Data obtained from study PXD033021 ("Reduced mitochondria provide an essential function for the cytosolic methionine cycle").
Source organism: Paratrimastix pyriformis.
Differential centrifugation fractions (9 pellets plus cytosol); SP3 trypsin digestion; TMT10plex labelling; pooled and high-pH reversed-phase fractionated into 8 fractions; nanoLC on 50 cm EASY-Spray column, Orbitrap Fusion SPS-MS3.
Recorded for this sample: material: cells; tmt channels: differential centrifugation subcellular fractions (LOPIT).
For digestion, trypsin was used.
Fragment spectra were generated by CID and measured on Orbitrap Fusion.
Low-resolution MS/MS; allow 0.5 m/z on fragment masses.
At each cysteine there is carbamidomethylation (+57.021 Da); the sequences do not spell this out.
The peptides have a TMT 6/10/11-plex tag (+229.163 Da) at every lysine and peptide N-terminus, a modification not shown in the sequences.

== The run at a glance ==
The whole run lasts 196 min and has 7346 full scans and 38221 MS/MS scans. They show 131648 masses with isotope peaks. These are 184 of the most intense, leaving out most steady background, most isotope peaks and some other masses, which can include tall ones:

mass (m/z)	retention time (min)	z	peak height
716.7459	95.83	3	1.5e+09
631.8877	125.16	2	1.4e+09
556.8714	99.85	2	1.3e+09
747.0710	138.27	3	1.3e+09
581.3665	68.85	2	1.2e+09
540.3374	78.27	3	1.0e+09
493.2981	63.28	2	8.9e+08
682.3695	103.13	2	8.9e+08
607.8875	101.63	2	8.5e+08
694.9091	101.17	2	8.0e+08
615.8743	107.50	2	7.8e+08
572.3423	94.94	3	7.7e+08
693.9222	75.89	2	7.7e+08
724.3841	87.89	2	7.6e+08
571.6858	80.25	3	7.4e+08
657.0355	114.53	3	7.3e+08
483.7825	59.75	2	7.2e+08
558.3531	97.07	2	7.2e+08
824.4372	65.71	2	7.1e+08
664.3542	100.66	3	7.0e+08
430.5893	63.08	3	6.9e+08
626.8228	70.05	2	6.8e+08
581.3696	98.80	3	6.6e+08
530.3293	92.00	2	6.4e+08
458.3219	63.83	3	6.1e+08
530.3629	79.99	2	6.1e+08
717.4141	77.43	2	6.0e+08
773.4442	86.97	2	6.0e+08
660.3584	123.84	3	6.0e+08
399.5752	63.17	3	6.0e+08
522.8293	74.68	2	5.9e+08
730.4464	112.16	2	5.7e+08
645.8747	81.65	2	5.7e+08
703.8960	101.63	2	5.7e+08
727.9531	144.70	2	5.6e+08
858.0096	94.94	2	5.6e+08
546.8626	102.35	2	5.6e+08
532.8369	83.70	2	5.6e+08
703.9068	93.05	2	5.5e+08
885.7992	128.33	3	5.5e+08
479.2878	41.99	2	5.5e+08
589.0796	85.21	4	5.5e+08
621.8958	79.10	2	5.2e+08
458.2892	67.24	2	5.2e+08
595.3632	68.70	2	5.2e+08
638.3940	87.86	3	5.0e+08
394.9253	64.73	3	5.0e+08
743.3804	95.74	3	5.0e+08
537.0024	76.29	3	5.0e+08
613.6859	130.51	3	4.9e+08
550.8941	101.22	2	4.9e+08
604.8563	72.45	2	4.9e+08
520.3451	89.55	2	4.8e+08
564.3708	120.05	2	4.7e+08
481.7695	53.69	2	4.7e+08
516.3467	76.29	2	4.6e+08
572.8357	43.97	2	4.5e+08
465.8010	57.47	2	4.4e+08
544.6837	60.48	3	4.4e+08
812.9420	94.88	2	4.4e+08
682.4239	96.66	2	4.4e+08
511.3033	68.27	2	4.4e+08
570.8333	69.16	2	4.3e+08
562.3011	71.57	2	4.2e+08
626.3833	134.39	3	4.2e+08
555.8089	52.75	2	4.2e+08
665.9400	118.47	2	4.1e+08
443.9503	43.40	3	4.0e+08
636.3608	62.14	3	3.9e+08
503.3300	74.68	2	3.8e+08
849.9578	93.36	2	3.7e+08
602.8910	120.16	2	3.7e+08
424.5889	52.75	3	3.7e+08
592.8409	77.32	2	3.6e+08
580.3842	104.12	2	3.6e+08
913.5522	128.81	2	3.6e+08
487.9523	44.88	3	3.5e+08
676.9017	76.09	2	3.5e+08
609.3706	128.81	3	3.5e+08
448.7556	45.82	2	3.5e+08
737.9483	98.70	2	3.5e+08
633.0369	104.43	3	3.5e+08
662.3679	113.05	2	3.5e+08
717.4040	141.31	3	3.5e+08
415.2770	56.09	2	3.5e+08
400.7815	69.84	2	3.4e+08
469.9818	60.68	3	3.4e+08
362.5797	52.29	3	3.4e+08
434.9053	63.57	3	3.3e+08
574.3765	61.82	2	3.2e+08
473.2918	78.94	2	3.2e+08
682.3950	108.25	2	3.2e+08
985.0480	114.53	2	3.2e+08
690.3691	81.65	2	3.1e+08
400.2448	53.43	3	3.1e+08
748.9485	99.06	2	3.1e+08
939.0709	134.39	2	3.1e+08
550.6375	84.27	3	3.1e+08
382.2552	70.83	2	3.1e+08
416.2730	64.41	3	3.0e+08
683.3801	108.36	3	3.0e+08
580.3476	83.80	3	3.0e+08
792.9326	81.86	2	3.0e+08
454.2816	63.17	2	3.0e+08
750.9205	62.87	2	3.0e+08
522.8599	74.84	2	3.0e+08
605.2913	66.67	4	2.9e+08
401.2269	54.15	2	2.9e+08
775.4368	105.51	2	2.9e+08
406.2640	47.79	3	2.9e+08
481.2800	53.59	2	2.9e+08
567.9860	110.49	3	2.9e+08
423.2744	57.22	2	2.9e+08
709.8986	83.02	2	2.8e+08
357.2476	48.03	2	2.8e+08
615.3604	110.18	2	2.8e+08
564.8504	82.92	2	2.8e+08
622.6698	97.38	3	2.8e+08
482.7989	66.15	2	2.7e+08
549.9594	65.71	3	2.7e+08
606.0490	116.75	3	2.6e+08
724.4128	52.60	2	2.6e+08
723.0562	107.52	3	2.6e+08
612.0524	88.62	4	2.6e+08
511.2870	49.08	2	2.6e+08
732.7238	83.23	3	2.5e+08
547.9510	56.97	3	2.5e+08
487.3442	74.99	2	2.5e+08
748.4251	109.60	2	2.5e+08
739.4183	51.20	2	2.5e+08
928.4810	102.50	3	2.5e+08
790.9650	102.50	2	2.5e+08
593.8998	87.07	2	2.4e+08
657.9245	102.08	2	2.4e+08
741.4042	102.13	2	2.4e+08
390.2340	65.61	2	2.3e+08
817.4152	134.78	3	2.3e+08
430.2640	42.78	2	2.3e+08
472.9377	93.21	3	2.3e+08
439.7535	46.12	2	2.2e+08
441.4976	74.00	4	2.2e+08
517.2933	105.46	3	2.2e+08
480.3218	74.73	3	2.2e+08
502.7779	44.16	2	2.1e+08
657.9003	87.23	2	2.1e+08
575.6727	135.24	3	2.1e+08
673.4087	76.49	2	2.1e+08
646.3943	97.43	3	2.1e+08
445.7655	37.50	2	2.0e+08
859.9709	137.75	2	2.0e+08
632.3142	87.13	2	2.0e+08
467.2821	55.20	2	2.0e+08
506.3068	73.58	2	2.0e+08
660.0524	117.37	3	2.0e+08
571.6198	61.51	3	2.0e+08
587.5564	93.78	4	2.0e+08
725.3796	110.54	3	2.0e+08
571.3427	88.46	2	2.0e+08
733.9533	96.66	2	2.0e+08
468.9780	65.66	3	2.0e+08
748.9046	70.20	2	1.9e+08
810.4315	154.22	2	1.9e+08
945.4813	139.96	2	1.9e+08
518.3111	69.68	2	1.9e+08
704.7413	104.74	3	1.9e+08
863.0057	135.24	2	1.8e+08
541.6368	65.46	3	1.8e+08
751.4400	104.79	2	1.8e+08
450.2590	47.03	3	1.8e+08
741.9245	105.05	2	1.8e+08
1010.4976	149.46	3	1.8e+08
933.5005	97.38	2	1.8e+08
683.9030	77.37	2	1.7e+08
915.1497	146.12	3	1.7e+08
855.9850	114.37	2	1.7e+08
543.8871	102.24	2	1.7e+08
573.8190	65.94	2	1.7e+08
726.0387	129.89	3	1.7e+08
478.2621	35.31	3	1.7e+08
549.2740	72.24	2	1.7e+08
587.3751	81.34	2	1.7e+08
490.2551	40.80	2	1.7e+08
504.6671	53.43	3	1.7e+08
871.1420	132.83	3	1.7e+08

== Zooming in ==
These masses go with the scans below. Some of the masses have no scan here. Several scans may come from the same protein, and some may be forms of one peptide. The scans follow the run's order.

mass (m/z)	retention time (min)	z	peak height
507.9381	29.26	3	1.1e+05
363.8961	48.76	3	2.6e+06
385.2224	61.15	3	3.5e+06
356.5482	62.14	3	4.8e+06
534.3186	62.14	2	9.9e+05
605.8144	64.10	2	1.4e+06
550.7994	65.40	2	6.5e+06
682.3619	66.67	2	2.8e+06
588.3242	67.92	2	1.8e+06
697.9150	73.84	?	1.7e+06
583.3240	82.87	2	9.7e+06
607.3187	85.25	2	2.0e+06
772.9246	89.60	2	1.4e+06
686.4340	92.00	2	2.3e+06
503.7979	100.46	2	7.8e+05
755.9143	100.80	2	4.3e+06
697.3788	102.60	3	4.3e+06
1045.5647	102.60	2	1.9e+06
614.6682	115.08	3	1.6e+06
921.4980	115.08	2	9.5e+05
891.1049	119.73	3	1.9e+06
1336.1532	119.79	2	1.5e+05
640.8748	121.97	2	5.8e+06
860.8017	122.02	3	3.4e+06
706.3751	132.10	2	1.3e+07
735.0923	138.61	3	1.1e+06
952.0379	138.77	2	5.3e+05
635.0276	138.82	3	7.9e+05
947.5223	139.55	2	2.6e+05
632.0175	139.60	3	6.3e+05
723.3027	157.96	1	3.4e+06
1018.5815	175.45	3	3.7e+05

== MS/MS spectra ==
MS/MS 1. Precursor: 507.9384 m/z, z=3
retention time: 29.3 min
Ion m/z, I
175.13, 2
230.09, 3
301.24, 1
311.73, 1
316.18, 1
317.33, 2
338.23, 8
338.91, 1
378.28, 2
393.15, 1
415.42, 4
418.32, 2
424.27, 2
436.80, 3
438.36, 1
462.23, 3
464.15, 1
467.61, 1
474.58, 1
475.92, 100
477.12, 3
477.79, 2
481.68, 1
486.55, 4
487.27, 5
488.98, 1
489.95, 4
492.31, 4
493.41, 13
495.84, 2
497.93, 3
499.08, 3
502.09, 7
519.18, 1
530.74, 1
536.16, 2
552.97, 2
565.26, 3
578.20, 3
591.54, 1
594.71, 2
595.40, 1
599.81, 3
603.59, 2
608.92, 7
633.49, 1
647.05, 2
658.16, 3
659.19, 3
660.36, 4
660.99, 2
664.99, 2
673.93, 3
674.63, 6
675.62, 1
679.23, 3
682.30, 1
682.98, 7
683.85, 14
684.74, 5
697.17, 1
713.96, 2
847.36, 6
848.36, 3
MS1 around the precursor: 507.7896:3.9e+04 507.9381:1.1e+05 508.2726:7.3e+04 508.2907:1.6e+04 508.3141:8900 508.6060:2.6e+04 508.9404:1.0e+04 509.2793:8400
Likeliest peptide: STTRPATGQSMR
Confidence: very strong, 99%
Annotated peaks: [(493.41, "y9-H2O^2"), (608.92, "b10^2"), (847.36, "y8"), (578.20, "y5"), (848.36, "y8 M+1"), (679.23, "y6"), (175.13, "y1"), (424.27, "y8^2"), (552.97, "y10^2")]

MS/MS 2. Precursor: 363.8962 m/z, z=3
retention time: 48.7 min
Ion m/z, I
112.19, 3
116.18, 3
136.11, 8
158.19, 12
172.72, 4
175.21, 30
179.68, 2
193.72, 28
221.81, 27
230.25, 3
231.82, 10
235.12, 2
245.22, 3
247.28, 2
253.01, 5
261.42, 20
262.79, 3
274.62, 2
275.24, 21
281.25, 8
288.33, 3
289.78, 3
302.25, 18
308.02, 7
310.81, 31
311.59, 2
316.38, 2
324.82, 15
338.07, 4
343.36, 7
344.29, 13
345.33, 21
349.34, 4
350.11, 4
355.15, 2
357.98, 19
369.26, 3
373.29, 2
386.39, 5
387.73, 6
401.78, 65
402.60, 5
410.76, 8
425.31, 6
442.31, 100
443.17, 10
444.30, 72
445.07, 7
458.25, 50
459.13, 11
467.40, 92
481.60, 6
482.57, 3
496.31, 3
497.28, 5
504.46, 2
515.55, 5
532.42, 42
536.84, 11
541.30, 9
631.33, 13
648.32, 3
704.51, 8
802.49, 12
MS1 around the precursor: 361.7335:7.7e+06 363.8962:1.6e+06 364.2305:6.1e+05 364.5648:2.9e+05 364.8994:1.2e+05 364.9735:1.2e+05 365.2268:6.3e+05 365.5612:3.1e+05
Likeliest peptide: RYVPGLR
Confidence: moderate, 75%
Runners-up: RYVPGIR [very weak, 25%]
Mass alone cannot separate the I and L versions.
Annotated peaks (best match): [(442.31, "y4"), (401.78, "b5^2"), (458.25, "b6^2"), (532.42, "b2-NH3"), (175.21, "y1"), (193.72, "b1^2"), (221.81, "y4^2"), (275.24, "b2^2"), (345.33, "y3"), (357.98, "precursor-H2O^3"), (324.82, "b3^2"), (631.33, "b3-NH3"), (802.49, "b5"), (158.19, "y1-NH3"), (443.17, "y4 M+1"), (541.30, "y5"), (704.51, "y6"), (136.11, "imm Y"), (386.39, "b1"), (288.33, "y2"), (648.32, "b3"), (373.29, "b4^2")]

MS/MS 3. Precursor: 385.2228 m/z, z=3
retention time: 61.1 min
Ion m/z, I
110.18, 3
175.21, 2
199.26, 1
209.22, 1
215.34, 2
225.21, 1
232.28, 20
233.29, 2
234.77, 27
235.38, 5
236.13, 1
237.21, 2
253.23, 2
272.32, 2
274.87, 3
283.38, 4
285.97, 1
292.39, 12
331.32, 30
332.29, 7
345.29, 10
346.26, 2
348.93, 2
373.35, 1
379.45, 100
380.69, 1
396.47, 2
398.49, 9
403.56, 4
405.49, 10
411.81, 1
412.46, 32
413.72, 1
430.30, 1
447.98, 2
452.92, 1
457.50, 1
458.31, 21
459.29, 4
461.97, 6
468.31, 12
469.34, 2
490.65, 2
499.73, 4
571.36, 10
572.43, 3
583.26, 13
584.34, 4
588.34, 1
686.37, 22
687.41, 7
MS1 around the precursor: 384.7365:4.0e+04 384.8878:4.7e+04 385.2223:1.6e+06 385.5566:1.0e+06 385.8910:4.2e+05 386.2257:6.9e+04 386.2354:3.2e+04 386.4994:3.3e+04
Likeliest peptide: DLIDHVGR
Confidence: very strong, 99%
Annotated peaks: [(379.45, "precursor-H2O^3"), (412.46, "b5^2"), (331.32, "y3"), (234.77, "y4^2"), (686.37, "b4"), (458.31, "b2"), (232.28, "y2"), (583.26, "y5"), (468.31, "y4"), (292.39, "y5^2"), (405.49, "y7^2"), (345.29, "b1"), (571.36, "b3"), (687.41, "b4 M+1"), (461.97, "b6^2"), (584.34, "y5 M+1"), (459.29, "b2 M+1"), (110.18, "imm H"), (572.43, "b3 M+1"), (175.21, "y1"), (469.34, "y4 M+1"), (490.65, "b7^2")]

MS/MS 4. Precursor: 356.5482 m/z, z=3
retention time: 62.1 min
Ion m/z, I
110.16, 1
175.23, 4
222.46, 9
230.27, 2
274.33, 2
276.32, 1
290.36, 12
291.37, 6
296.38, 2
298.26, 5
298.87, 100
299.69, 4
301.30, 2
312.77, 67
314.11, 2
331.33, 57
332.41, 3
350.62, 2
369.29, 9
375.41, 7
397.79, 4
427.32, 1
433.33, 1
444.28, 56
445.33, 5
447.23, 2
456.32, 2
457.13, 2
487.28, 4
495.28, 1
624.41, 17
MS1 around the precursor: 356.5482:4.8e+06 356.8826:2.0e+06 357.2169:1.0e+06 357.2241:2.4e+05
Likeliest peptide: AWHLGVR
Confidence: very strong, 99%
Annotated peaks: [(312.77, "b3^2"), (331.33, "y3"), (444.28, "y4"), (624.41, "b3"), (222.46, "y4^2"), (369.29, "b4^2"), (375.41, "y6-H2O^2"), (445.33, "y4 M+1"), (397.79, "b5^2"), (487.28, "b2"), (175.23, "y1")]

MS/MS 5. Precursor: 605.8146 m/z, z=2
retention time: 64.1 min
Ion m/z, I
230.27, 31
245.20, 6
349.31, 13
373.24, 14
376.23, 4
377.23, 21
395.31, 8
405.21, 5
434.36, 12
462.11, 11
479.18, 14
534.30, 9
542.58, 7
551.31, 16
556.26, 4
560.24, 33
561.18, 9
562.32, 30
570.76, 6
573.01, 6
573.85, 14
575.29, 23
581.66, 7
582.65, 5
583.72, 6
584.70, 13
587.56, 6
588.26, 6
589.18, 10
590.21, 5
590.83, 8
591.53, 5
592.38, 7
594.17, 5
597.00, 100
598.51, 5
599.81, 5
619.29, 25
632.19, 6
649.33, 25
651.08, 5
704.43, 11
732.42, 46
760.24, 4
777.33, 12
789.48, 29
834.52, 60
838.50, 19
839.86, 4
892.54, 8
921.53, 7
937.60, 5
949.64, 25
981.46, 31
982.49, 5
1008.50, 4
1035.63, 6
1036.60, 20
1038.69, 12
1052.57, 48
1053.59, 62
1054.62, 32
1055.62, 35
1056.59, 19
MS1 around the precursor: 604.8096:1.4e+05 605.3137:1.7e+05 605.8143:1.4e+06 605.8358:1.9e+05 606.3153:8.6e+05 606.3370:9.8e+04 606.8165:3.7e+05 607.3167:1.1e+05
Likeliest peptide: FGQGLGCSR
Confidence: very strong, 99%
Annotated peaks: [(597.00, "precursor-H2O^2"), (834.52, "y8"), (732.42, "b5"), (562.32, "b3"), (789.48, "b6"), (649.33, "y6"), (619.29, "b4"), (575.29, "y5-NH3"), (377.23, "b1"), (1036.60, "b8"), (479.18, "y4"), (349.31, "a1"), (777.33, "y7"), (434.36, "b2"), (704.43, "a5"), (462.11, "y4-NH3"), (534.30, "a3"), (592.38, "y5"), (921.53, "a7"), (632.19, "y6-NH3"), (245.20, "y2-NH3"), (405.21, "y3-NH3"), (1008.50, "a8")]

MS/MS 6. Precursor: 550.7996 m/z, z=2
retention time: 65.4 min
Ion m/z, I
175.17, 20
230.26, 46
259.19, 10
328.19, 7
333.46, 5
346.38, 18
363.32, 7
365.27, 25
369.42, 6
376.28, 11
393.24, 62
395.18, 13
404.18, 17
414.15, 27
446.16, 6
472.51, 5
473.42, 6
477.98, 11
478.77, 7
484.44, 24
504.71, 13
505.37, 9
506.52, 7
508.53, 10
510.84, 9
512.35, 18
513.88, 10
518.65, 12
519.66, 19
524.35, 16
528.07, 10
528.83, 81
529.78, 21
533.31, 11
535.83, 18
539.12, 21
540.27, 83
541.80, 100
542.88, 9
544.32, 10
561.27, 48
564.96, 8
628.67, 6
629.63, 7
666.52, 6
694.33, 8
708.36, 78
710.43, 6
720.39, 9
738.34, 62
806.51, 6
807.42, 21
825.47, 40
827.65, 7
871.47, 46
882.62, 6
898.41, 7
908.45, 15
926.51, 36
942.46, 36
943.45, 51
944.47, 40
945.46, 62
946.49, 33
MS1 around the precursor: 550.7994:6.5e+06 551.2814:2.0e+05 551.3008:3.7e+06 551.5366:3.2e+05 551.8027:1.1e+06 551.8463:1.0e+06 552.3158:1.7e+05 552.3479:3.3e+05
Likeliest peptide: YFPTSTR
Confidence: very strong, 98%
Annotated peaks: [(541.80, "precursor-H2O^2"), (540.27, "b2"), (708.36, "y6"), (393.24, "b1"), (738.34, "b4"), (561.27, "y5"), (825.47, "b5"), (926.51, "b6"), (365.27, "a1"), (807.42, "b5-H2O"), (175.17, "y1"), (512.35, "a2"), (908.45, "b6-H2O"), (259.19, "y2-NH3"), (544.32, "y5-NH3"), (720.39, "b4-H2O"), (363.32, "y3"), (898.41, "a6"), (710.43, "a4"), (446.16, "y4-H2O")]

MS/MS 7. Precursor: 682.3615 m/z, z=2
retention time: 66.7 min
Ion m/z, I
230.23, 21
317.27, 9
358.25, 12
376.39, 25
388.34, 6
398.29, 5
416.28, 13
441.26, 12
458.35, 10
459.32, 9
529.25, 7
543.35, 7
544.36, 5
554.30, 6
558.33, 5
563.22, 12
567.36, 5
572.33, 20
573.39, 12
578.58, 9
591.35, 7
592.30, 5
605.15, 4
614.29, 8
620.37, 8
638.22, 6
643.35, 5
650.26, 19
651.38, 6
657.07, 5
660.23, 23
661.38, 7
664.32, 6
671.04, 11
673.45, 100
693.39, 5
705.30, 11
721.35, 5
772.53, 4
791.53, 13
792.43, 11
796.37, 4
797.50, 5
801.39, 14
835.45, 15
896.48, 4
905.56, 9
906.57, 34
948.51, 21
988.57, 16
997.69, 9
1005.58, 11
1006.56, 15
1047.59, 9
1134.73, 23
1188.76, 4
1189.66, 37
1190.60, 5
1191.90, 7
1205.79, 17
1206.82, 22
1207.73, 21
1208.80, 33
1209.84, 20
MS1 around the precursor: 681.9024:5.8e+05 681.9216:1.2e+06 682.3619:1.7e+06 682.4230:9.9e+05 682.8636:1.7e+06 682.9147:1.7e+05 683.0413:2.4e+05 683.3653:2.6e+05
Likeliest peptide: SVFGTNAPADR
Confidence: very strong, 99%
Annotated peaks: [(673.45, "precursor-H2O^2"), (1189.66, "b10"), (906.57, "b7"), (948.51, "y9"), (835.45, "b6"), (801.39, "y8"), (416.28, "b2"), (563.22, "b3"), (441.26, "y4-NH3"), (458.35, "y4"), (317.27, "b1"), (1047.59, "y10"), (620.37, "b4"), (529.25, "y5"), (388.34, "a2"), (721.35, "b5"), (643.35, "y6"), (1190.60, "b10 M+1"), (693.39, "a5"), (398.29, "b2-H2O")]

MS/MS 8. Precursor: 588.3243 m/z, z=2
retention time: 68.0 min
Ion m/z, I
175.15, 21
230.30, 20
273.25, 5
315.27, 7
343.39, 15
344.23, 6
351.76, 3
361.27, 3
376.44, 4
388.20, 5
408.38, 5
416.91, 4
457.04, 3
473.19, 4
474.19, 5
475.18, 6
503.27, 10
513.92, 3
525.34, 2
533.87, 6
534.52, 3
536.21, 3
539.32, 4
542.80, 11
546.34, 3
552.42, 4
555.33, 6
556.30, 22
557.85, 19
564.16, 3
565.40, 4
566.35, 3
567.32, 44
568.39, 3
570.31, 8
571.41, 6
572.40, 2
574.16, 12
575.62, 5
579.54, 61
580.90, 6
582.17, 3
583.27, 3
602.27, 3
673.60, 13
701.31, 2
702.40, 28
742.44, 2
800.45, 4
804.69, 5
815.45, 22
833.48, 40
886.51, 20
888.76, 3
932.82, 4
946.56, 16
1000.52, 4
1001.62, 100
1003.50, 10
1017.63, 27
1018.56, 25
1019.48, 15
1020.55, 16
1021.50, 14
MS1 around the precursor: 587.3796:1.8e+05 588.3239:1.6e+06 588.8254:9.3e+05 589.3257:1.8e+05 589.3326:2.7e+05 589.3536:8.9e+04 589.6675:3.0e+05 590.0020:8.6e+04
Likeliest peptide: LCAQLADR
Confidence: very strong, 99%
Annotated peaks: [(1001.62, "b7"), (579.54, "precursor-H2O^2"), (833.48, "y7"), (702.40, "b4"), (815.45, "b5"), (556.30, "b3-H2O"), (175.15, "y1"), (886.51, "b6"), (343.39, "b1"), (673.60, "y6"), (574.16, "b3"), (503.27, "b2"), (315.27, "a1"), (475.18, "a2"), (474.19, "y4"), (361.27, "y3"), (546.34, "a3"), (602.27, "y5")]

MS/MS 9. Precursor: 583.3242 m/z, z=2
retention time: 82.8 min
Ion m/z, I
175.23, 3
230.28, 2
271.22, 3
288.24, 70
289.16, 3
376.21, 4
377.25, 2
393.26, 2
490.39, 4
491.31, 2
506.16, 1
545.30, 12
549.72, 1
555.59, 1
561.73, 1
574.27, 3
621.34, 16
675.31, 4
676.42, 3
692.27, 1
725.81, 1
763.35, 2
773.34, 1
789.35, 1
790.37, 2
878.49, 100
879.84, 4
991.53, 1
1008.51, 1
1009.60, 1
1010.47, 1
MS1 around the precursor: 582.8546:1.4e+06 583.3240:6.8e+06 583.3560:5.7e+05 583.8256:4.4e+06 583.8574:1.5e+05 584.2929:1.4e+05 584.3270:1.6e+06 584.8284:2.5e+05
Likeliest peptide: YLDAADIR
Confidence: very strong, 99%
Annotated peaks: [(878.49, "b6"), (288.24, "y2"), (621.34, "b3"), (545.30, "y5"), (675.31, "b4-NH3"), (175.23, "y1"), (574.27, "precursor-H2O^2"), (271.22, "y2-NH3"), (991.53, "b7")]

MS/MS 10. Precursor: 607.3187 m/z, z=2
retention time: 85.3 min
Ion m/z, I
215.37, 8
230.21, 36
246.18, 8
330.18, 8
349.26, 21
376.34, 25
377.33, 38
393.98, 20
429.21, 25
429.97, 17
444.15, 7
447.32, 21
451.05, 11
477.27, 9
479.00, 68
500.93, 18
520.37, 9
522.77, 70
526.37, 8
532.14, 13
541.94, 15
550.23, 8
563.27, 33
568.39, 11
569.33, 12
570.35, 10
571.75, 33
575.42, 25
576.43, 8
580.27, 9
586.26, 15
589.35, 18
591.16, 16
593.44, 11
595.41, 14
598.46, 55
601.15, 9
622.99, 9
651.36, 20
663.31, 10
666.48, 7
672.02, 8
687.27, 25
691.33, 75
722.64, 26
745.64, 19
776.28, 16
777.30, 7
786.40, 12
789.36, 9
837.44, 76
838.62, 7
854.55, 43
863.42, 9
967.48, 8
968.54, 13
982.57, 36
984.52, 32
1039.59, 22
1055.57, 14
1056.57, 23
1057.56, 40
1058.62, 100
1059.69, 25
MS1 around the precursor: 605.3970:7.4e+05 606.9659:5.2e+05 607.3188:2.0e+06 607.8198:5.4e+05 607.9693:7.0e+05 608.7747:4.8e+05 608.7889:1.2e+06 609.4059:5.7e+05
Likeliest peptide: FWQYQGR
Confidence: very strong, 99%
Annotated peaks: [(837.44, "y6"), (691.33, "b3"), (598.46, "precursor-H2O^2"), (854.55, "b4"), (377.33, "b1"), (982.57, "b5"), (563.27, "b2"), (1039.59, "b6"), (349.26, "a1"), (651.36, "y5"), (663.31, "a3"), (215.37, "y2-NH3"), (838.62, "y6 M+1")]

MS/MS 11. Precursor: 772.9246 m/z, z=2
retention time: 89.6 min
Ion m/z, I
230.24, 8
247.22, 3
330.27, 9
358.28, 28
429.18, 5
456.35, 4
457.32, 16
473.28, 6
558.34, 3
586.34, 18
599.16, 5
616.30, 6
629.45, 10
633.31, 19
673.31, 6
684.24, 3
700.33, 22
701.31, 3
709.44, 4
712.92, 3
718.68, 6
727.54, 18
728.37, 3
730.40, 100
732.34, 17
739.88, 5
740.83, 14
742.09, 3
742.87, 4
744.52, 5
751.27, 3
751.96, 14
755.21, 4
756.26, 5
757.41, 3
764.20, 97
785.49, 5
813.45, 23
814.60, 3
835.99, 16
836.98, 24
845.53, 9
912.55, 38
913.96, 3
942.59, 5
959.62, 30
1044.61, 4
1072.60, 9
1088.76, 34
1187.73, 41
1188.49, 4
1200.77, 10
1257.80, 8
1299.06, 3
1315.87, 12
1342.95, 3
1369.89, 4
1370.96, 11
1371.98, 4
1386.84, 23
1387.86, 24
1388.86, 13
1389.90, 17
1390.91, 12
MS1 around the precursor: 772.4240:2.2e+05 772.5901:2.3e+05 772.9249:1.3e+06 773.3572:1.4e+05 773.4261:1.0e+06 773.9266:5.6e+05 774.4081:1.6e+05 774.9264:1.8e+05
Likeliest peptide: QVENLVCQGLR
Confidence: very strong, 99%
Annotated peaks: [(764.20, "precursor-H2O^2"), (1187.73, "y10"), (912.55, "b6"), (1088.76, "y9"), (959.62, "y8"), (358.28, "b1"), (813.45, "b5"), (700.33, "b4"), (633.31, "y5"), (586.34, "b3"), (732.34, "y6"), (457.32, "b2"), (1200.77, "b8"), (845.53, "y7"), (1072.60, "b7"), (330.27, "a1"), (1257.80, "b9"), (616.30, "y5-NH3"), (473.28, "y4"), (942.59, "y8-NH3"), (429.18, "a2"), (785.49, "a5"), (456.35, "y4-NH3"), (1044.61, "a7"), (558.34, "a3"), (701.31, "b4 M+1"), (814.60, "b5 M+1")]

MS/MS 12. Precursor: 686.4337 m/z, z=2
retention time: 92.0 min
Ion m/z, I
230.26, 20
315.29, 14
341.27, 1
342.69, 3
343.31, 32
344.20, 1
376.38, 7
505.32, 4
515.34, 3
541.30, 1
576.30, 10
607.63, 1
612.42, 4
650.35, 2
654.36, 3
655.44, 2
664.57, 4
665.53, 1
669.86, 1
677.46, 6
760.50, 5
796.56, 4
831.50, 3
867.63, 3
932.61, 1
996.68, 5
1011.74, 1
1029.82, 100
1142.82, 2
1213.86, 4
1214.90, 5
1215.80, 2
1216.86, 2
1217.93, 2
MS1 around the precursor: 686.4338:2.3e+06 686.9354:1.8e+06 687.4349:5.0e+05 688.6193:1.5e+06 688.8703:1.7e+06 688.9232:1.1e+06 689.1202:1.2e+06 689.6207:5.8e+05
Likeliest peptide: IPTAAIAEK
Confidence: very strong, 99%
Annotated peaks: [(1029.82, "y8"), (343.31, "b1"), (315.29, "a1"), (576.30, "y3"), (376.38, "y1"), (677.46, "precursor-H2O^2"), (760.50, "y5"), (996.68, "b8"), (505.32, "y2"), (796.56, "b6"), (612.42, "b4"), (515.34, "y8^2"), (831.50, "y6"), (867.63, "b7")]

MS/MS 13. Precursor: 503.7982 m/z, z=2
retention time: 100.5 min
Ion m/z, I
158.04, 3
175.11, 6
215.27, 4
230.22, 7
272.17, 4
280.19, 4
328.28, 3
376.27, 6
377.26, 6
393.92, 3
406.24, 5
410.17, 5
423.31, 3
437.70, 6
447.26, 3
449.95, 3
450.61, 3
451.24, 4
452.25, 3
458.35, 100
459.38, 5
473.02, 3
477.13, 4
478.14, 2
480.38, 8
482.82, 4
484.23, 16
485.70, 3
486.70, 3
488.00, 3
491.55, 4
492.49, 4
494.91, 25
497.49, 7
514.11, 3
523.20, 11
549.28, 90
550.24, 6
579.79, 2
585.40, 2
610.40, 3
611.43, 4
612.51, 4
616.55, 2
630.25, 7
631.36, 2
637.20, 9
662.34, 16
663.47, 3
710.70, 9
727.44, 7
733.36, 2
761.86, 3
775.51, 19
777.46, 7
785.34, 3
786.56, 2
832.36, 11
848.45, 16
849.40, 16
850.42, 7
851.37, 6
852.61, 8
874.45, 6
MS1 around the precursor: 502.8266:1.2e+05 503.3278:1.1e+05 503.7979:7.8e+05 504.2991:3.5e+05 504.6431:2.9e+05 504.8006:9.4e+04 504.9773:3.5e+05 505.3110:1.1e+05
Likeliest peptide: FGDILGR
Confidence: weak, 55%
Runners-up: other [weak, 45%]
Annotated peaks: [(458.35, "y4"), (549.28, "b3"), (494.91, "precursor-H2O^2"), (775.51, "b5"), (662.34, "b4"), (832.36, "b6"), (630.25, "y6"), (175.11, "y1"), (550.24, "b3 M+1"), (377.26, "b1"), (459.38, "y4 M+1"), (406.24, "a2"), (158.04, "y1-NH3"), (663.47, "b4 M+1"), (631.36, "y6 M+1")]

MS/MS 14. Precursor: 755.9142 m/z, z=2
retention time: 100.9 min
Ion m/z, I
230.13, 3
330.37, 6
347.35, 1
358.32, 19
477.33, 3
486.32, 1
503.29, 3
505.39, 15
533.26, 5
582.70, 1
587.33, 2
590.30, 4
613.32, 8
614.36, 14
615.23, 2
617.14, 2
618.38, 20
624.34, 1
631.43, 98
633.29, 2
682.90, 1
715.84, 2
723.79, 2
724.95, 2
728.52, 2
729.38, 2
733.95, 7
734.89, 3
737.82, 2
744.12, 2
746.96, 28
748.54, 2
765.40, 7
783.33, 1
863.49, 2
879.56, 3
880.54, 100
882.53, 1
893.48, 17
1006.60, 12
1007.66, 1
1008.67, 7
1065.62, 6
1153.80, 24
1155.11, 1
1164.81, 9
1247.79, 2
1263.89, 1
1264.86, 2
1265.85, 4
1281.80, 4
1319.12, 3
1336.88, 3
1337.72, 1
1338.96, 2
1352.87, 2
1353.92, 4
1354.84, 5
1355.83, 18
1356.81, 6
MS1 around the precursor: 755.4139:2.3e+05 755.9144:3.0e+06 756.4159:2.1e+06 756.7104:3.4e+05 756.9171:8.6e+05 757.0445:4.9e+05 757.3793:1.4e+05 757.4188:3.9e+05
Likeliest peptide: QFIFDQGVTAR
Confidence: very strong, 99%
Annotated peaks: [(880.54, "b5"), (631.43, "y6"), (746.96, "precursor-H2O^2"), (1153.80, "y10"), (618.38, "b3"), (358.32, "b1"), (893.48, "y8"), (505.39, "b2"), (614.36, "y6-NH3"), (1006.60, "y9"), (1164.81, "b8"), (613.32, "y6-H2O"), (1008.67, "b6"), (765.40, "b4"), (1065.62, "b7"), (1265.85, "b9"), (477.33, "a2"), (503.29, "y5"), (1336.88, "b10"), (615.23, "y6-NH3 M+1"), (729.38, "y7-NH3"), (1007.66, "y9 M+1"), (1337.72, "b10 M+1")]

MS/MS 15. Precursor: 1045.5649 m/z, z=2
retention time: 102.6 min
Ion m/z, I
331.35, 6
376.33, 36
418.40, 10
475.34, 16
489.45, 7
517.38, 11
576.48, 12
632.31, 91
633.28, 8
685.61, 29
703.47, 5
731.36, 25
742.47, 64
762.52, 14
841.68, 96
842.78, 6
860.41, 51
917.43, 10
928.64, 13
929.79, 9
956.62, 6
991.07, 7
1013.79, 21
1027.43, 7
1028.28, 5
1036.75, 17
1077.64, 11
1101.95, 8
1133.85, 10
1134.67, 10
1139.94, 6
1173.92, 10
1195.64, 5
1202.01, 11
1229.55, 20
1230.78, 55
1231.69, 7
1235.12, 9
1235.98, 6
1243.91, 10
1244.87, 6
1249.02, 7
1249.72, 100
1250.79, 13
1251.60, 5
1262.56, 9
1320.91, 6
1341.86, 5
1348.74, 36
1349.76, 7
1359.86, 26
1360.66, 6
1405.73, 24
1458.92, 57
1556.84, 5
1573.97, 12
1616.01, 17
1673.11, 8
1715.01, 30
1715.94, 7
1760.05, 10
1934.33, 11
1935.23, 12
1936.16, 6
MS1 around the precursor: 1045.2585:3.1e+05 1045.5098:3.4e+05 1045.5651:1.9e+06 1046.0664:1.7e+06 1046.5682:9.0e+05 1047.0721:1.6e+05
Likeliest peptide: TSVDVEGCGDVGPLVK
Confidence: very strong, 99%
Annotated peaks: [(1249.72, "b10"), (841.68, "y6"), (632.31, "b4"), (742.47, "y5"), (1458.92, "y12"), (1230.78, "y10"), (860.41, "b6"), (1348.74, "b11"), (376.33, "y1"), (1715.01, "b15"), (685.61, "y4"), (1359.86, "y11"), (731.36, "b5"), (1405.73, "b12"), (1013.79, "y8"), (1036.75, "precursor-H2O^2"), (1616.01, "b14"), (475.34, "y2"), (1250.79, "b10 M+1"), (1573.97, "y13"), (1077.64, "b8"), (517.38, "b3"), (1760.05, "y15"), (418.40, "b2"), (1134.67, "b9"), (917.43, "b7"), (1173.92, "y9"), (633.28, "b4 M+1"), (1673.11, "y14"), (1715.94, "b15 M+1"), (1349.76, "b11 M+1"), (489.45, "a3"), (956.62, "y7"), (842.78, "y6 M+1"), (331.35, "b1"), (1556.84, "y13-NH3"), (1341.86, "y11-H2O"), (703.47, "a5")]

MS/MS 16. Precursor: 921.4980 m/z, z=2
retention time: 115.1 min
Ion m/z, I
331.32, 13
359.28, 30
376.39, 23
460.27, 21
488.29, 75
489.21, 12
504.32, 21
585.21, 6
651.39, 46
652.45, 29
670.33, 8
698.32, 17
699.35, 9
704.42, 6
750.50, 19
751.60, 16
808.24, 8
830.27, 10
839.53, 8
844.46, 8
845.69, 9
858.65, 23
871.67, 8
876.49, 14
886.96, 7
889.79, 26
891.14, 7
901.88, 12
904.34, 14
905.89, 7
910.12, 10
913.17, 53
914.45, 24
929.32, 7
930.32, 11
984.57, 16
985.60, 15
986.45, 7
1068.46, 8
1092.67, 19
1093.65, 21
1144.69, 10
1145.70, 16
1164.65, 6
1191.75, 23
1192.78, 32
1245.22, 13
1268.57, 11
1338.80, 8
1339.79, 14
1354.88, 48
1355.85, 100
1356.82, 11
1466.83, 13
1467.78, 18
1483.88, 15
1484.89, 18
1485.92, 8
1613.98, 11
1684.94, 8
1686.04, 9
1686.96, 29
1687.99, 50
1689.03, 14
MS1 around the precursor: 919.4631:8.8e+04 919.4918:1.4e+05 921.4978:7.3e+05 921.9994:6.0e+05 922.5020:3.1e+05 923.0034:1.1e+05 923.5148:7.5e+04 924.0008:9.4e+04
Likeliest peptide: EEPLCAYVFQK
Confidence: very strong, 99%
Annotated peaks: [(488.29, "b2"), (1354.88, "y9"), (651.39, "y3"), (359.28, "b1"), (376.39, "y1"), (858.65, "b5"), (1191.75, "b8"), (504.32, "y2"), (460.27, "a2"), (1092.67, "b7"), (750.50, "y4"), (698.32, "b4"), (984.57, "y6"), (1483.88, "y10"), (1466.83, "b10"), (331.32, "a1"), (489.21, "b2 M+1"), (1144.69, "y7"), (699.35, "b4 M+1"), (670.33, "a4"), (1338.80, "b9"), (929.32, "b6"), (585.21, "b3")]

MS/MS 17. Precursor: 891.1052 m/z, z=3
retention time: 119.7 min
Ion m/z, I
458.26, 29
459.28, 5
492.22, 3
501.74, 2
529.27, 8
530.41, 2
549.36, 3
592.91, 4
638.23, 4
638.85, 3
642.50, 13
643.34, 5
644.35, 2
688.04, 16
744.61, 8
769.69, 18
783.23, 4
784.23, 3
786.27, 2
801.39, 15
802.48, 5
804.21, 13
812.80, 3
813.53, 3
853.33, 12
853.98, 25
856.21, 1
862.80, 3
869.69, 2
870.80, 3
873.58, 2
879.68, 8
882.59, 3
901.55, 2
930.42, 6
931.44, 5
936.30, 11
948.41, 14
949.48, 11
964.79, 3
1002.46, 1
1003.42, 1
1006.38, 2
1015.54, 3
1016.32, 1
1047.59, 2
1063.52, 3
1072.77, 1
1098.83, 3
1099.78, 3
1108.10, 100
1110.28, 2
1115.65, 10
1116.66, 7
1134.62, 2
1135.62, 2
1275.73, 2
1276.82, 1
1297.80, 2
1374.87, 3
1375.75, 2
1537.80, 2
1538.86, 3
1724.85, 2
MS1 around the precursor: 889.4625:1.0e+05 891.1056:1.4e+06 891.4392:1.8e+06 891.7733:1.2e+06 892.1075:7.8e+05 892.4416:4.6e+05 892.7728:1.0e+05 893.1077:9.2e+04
Against scan 7, this peptide measures about 1307.59 Da heavier. Shared peaks include scan 7's y4, y5, y8, y9 and y10.
Likeliest peptide: VNNTQDTICVYSVFGTNAPADR
Confidence: very strong, 99%
Annotated peaks: [(458.26, "y4"), (769.69, "b11^2"), (688.04, "b10^2"), (801.39, "y8"), (948.41, "y9"), (804.21, "b12-H2O^2"), (853.33, "b13-H2O^2"), (936.30, "b14^2"), (949.48, "y9 M+1"), (1115.65, "b8"), (529.27, "y5"), (1116.66, "b8 M+1"), (930.42, "y9-H2O"), (459.28, "y4 M+1"), (802.48, "y8 M+1"), (873.58, "a6"), (530.41, "y5 M+1"), (1537.80, "b11"), (1134.62, "y11"), (1047.59, "y10")]

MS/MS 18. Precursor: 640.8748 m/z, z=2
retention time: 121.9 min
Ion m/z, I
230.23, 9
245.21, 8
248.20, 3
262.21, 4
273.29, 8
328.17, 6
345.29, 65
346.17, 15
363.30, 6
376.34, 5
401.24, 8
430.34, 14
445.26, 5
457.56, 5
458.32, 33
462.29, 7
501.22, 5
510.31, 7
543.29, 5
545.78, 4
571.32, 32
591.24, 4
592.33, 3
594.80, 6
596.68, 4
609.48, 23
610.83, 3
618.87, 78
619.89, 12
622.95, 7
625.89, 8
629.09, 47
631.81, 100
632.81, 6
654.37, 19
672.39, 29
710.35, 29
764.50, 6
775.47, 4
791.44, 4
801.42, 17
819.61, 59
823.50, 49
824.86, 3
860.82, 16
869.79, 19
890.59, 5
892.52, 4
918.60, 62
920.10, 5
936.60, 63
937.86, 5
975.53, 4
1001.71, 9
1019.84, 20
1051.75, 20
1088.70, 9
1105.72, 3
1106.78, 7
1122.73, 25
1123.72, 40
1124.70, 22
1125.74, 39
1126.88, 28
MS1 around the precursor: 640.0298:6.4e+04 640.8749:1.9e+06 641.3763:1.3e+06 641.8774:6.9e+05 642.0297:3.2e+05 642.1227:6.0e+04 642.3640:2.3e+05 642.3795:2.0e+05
Likeliest peptide: DILTFVTSR
Confidence: very strong, 99%
Annotated peaks: [(631.81, "precursor-H2O^2"), (345.29, "b1"), (936.60, "y8"), (918.60, "b6"), (819.61, "b5"), (823.50, "y7"), (458.32, "b2"), (571.32, "b3"), (710.35, "y6"), (672.39, "b4"), (609.48, "y5"), (1019.84, "b7"), (654.37, "b4-H2O"), (801.42, "b5-H2O"), (430.34, "a2"), (1088.70, "b8-H2O"), (1001.71, "b7-H2O"), (245.21, "y2-NH3"), (462.29, "y4"), (1106.78, "b8"), (363.30, "y3"), (445.26, "y4-NH3"), (543.29, "a3"), (890.59, "a6"), (262.21, "y2"), (591.24, "y5-H2O")]

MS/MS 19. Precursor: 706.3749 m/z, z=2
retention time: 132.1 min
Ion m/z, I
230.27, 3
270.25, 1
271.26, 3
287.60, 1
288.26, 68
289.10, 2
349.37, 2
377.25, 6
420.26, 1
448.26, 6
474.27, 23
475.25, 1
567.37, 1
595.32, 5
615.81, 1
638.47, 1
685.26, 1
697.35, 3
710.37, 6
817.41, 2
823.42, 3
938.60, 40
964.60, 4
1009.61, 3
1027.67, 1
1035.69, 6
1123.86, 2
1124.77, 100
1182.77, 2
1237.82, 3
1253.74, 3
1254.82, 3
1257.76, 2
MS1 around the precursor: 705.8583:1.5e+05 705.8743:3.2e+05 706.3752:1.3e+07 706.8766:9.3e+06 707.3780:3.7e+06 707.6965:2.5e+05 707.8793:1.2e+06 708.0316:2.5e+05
Likeliest peptide: FAFDLDADLR
Confidence: very strong, 99%
Annotated peaks: [(1124.77, "b8"), (288.26, "y2"), (938.60, "b6"), (474.27, "y4"), (377.25, "b1"), (1035.69, "y9"), (448.26, "b2"), (710.37, "b4"), (595.32, "b3"), (964.60, "y8"), (823.42, "b5"), (697.35, "precursor-H2O^2"), (271.26, "y2-NH3"), (1237.82, "b9"), (1009.61, "b7"), (567.37, "a3"), (475.25, "y4 M+1"), (270.25, "y2-H2O")]

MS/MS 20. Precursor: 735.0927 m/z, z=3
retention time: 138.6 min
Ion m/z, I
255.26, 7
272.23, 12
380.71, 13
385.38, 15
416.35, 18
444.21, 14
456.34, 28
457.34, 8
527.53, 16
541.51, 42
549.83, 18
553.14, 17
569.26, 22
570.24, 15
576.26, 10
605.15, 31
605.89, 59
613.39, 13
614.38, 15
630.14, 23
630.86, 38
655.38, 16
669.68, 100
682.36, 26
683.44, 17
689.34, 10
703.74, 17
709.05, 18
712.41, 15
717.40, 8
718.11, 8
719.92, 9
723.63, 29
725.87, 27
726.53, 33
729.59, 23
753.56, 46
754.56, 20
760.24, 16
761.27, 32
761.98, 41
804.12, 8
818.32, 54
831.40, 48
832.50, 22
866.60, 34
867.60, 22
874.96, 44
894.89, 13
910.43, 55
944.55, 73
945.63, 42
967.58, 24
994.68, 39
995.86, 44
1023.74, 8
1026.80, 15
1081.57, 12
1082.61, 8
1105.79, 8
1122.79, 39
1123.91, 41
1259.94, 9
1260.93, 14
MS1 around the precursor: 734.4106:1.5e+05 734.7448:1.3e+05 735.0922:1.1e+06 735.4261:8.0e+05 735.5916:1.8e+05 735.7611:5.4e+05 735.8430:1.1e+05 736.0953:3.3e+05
Likeliest peptide: ADCLAALHQQLALLALPR
Confidence: very strong, 99%
Annotated peaks: [(669.68, "b10^2"), (944.55, "b7"), (910.43, "b15^2"), (818.32, "b13^2"), (831.40, "b6"), (753.56, "y7"), (874.96, "b14^2"), (945.63, "b7 M+1"), (541.51, "b8^2"), (1122.79, "y10"), (994.68, "y9"), (630.86, "y11^2"), (866.60, "y8"), (761.27, "b12^2"), (605.15, "b9^2"), (456.34, "y4"), (725.87, "b11^2"), (682.36, "y6"), (832.50, "b6 M+1"), (867.60, "y8 M+1"), (754.56, "y7 M+1"), (416.35, "b2"), (385.38, "y3"), (894.89, "y16^2"), (1081.57, "b8"), (272.23, "y2"), (689.34, "b4"), (576.26, "b3"), (1259.94, "y11"), (1082.61, "b8 M+1"), (457.34, "y4 M+1"), (1105.79, "y10-NH3"), (255.26, "y2-NH3")]

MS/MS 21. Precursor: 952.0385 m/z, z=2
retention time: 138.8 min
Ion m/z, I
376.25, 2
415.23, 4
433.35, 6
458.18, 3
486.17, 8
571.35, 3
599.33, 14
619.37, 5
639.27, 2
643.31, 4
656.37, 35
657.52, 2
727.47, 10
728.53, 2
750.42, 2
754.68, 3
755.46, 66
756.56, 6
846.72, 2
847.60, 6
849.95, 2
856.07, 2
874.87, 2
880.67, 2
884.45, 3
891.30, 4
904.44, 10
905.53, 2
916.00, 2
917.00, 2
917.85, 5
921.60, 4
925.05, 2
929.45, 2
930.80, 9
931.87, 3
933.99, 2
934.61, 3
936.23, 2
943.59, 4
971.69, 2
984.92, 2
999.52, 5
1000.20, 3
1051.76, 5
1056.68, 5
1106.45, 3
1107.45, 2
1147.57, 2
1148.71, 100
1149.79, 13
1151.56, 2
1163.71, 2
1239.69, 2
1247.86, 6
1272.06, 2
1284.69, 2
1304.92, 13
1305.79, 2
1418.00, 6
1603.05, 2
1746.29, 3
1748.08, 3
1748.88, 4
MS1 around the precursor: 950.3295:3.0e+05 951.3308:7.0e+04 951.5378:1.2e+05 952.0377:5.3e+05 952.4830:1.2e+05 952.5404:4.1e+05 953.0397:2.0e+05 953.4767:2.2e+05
Likeliest peptide: ANALGVPFGPMWGK
Confidence: very strong, 99%
Annotated peaks: [(1148.71, "y8"), (755.46, "b6"), (656.37, "b5"), (599.33, "b4"), (1149.79, "y8 M+1"), (1304.92, "y10"), (727.47, "a6"), (904.44, "y6"), (486.17, "b3"), (1418.00, "y11"), (847.60, "y5"), (1247.86, "y9"), (756.56, "b6 M+1"), (433.35, "y2"), (1051.76, "y7"), (999.52, "b8"), (1056.68, "b9"), (619.37, "y3"), (458.18, "a3"), (571.35, "a4"), (376.25, "y1"), (750.42, "y4"), (971.69, "a8"), (657.52, "b5 M+1"), (1603.05, "y13"), (905.53, "y6 M+1"), (1305.79, "y10 M+1"), (639.27, "b5-NH3"), (1284.69, "b11")]

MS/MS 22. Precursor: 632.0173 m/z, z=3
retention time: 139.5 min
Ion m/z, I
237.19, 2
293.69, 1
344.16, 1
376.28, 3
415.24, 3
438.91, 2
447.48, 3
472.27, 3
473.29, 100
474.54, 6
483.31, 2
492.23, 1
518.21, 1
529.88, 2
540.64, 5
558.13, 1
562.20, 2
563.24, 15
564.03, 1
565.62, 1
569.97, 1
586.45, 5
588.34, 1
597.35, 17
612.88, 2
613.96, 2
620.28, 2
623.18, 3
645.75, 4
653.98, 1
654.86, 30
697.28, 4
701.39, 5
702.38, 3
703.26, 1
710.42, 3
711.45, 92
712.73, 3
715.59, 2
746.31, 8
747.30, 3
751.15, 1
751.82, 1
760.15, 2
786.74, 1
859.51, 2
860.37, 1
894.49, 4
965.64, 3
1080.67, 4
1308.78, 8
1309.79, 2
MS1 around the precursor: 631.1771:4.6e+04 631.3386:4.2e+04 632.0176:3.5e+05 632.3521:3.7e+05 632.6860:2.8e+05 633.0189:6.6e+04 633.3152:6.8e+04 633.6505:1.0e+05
Likeliest peptide: DFAPSFADLDIPK
Confidence: very strong, 99%
Annotated peaks: [(473.29, "y2"), (711.45, "b11^2"), (654.86, "b10^2"), (597.35, "b9^2"), (563.24, "b3"), (1308.78, "b10"), (540.64, "b8^2"), (586.45, "y3"), (701.39, "y4"), (1080.67, "b8"), (645.75, "b10-H2O^2"), (894.49, "b6"), (376.28, "y1"), (965.64, "b7"), (483.31, "b7^2"), (1309.79, "b10 M+1"), (237.19, "y2^2")]

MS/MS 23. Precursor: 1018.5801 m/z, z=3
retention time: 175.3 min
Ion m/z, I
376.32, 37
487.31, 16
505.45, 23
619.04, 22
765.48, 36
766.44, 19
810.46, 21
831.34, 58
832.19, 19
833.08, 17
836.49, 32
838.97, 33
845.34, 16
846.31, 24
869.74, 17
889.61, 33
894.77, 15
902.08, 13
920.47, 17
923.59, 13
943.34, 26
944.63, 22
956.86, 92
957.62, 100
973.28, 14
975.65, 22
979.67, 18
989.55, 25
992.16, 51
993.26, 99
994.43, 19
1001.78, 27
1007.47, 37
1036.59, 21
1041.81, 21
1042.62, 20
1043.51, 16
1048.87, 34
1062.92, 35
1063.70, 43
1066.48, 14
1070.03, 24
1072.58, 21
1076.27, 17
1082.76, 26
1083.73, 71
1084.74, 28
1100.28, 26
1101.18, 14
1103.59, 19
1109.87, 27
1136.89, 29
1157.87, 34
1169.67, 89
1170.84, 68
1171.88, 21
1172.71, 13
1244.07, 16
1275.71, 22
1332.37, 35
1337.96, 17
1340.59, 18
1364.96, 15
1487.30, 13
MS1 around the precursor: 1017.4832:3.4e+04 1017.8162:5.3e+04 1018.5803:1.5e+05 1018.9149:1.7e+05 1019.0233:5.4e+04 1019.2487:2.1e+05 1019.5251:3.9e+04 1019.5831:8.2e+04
Likeliest peptide: VLDALQTAQPAGPVVIAADASAFLEK
Confidence: very strong, 99%
Annotated peaks: [(1169.67, "b9"), (1170.84, "b9 M+1"), (376.32, "y1"), (1007.47, "y18^2"), (765.48, "y4"), (836.49, "y5"), (1109.87, "b21^2"), (943.34, "y17^2"), (505.45, "y2"), (766.44, "y4 M+1"), (487.31, "y2-H2O"), (894.77, "y16^2"), (973.28, "b18^2"), (902.08, "b16^2"), (923.59, "y6")]

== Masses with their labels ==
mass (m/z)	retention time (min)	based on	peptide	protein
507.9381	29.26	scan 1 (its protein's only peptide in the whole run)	STTRPATGQSMR	Exocyst complex subunit 6 (A0ABQ8UF15) (rests on one peptide)
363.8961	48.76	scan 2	RYVPGLR (I or L uncertain)	YbjN domain-containing protein (A0ABQ8UL12)
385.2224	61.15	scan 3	DLIDHVGR	B12 binding domain protein (A0ABQ8UFC7)
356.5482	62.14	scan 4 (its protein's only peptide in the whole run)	AWHLGVR	Glycylpeptide N-tetradecanoyltransferase (A0ABQ8UR11) (rests on one peptide)
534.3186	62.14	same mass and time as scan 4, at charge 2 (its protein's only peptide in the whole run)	AWHLGVR	Glycylpeptide N-tetradecanoyltransferase (A0ABQ8UR11) (rests on one peptide)
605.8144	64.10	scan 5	FGQGLGCSR	Nuclear pore complex protein (A0ABQ8UPK1)
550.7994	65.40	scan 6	YFPTSTR	non-specific serine/threonine protein kinase (A0ABQ8U8A2)
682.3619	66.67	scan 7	SVFGTNAPADR	YbjN domain-containing protein (A0ABQ8UL12)
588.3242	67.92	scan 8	LCAQLADR	Nuclear pore complex protein (A0ABQ8UPK1)
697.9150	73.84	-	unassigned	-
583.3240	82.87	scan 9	YLDAADIR	YbjN domain-containing protein (A0ABQ8UL12)
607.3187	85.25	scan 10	FWQYQGR	Auxin transport protein BIG (A0ABQ8UE97)
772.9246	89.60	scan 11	QVENLVCQGLR	Nuclear pore complex protein (A0ABQ8UPK1)
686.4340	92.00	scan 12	IPTAAIAEK	Nuclear pore complex protein (A0ABQ8UPK1)
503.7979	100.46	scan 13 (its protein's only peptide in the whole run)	FGDILGR (uncertain)	Endoplasmic reticulum membrane protein 65 (A0ABQ8UUQ8), if the peptide is right (rests on one peptide)
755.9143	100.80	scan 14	QFIFDQGVTAR	Auxin transport protein BIG (A0ABQ8UE97)
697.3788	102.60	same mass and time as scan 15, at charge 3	TSVDVEGCGDVGPLVK	YbjN domain-containing protein (A0ABQ8UL12)
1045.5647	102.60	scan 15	TSVDVEGCGDVGPLVK	YbjN domain-containing protein (A0ABQ8UL12)
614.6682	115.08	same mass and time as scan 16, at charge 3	EEPLCAYVFQK	Auxin transport protein BIG (A0ABQ8UE97)
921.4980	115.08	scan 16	EEPLCAYVFQK	Auxin transport protein BIG (A0ABQ8UE97)
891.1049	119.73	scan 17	VNNTQDTICVYSVFGTNAPADR	YbjN domain-containing protein (A0ABQ8UL12)
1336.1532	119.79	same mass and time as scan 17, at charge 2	VNNTQDTICVYSVFGTNAPADR	YbjN domain-containing protein (A0ABQ8UL12)
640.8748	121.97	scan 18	DILTFVTSR	non-specific serine/threonine protein kinase (A0ABQ8U8A2)
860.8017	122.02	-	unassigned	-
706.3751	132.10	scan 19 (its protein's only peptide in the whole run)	FAFDLDADLR	Signal peptidase complex subunit 3 (A0ABQ8UBW0) (rests on one peptide)
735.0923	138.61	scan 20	ADCLAALHQQLALLALPR	Nuclear pore complex protein (A0ABQ8UPK1)
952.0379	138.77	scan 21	ANALGVPFGPMWGK	B12 binding domain protein (A0ABQ8UFC7)
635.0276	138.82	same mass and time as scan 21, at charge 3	ANALGVPFGPMWGK	B12 binding domain protein (A0ABQ8UFC7)
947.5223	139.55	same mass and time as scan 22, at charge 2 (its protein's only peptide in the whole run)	DFAPSFADLDIPK	mRNA m(6)A methyltransferase (A0ABQ8UAI4) (rests on one peptide)
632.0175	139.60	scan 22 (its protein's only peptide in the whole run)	DFAPSFADLDIPK	mRNA m(6)A methyltransferase (A0ABQ8UAI4) (rests on one peptide)
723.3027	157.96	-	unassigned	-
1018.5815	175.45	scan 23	VLDALQTAQPAGPVVIAADASAFLEK	non-specific serine/threonine protein kinase (A0ABQ8U8A2)

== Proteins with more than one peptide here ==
- Scans 2, 7, 9, 15 and 17: 5 peptides of YbjN domain-containing protein (PAPYR_4560, A0ABQ8UL12). These scans cover residues 16-23, 48-69, 102-117 and 129-135 of its 167 residues.
- Scans 3 and 21: 2 peptides of B12 binding domain protein (PAPYR_6477, A0ABQ8UFC7). These scans cover residues 102-109 and 178-191 of its 287 residues.
- Scans 5, 8, 11, 12 and 20: 5 peptides of Nuclear pore complex protein (PAPYR_4394, A0ABQ8UPK1). These scans cover residues 140-148, 216-224, 997-1007, 1874-1881 and 2094-2111 of its 3324 residues.
- Scans 6, 18 and 23: 3 peptides of non-specific serine/threonine protein kinase (PAPYR_9450, A0ABQ8U8A2). These scans cover residues 477-509 and 914-922 of its 923 residues.
- Scans 10, 14 and 16: 3 peptides of Auxin transport protein BIG (PAPYR_8636, A0ABQ8UE97). These scans cover residues 260-270, 432-442 and 530-536 of its 820 residues.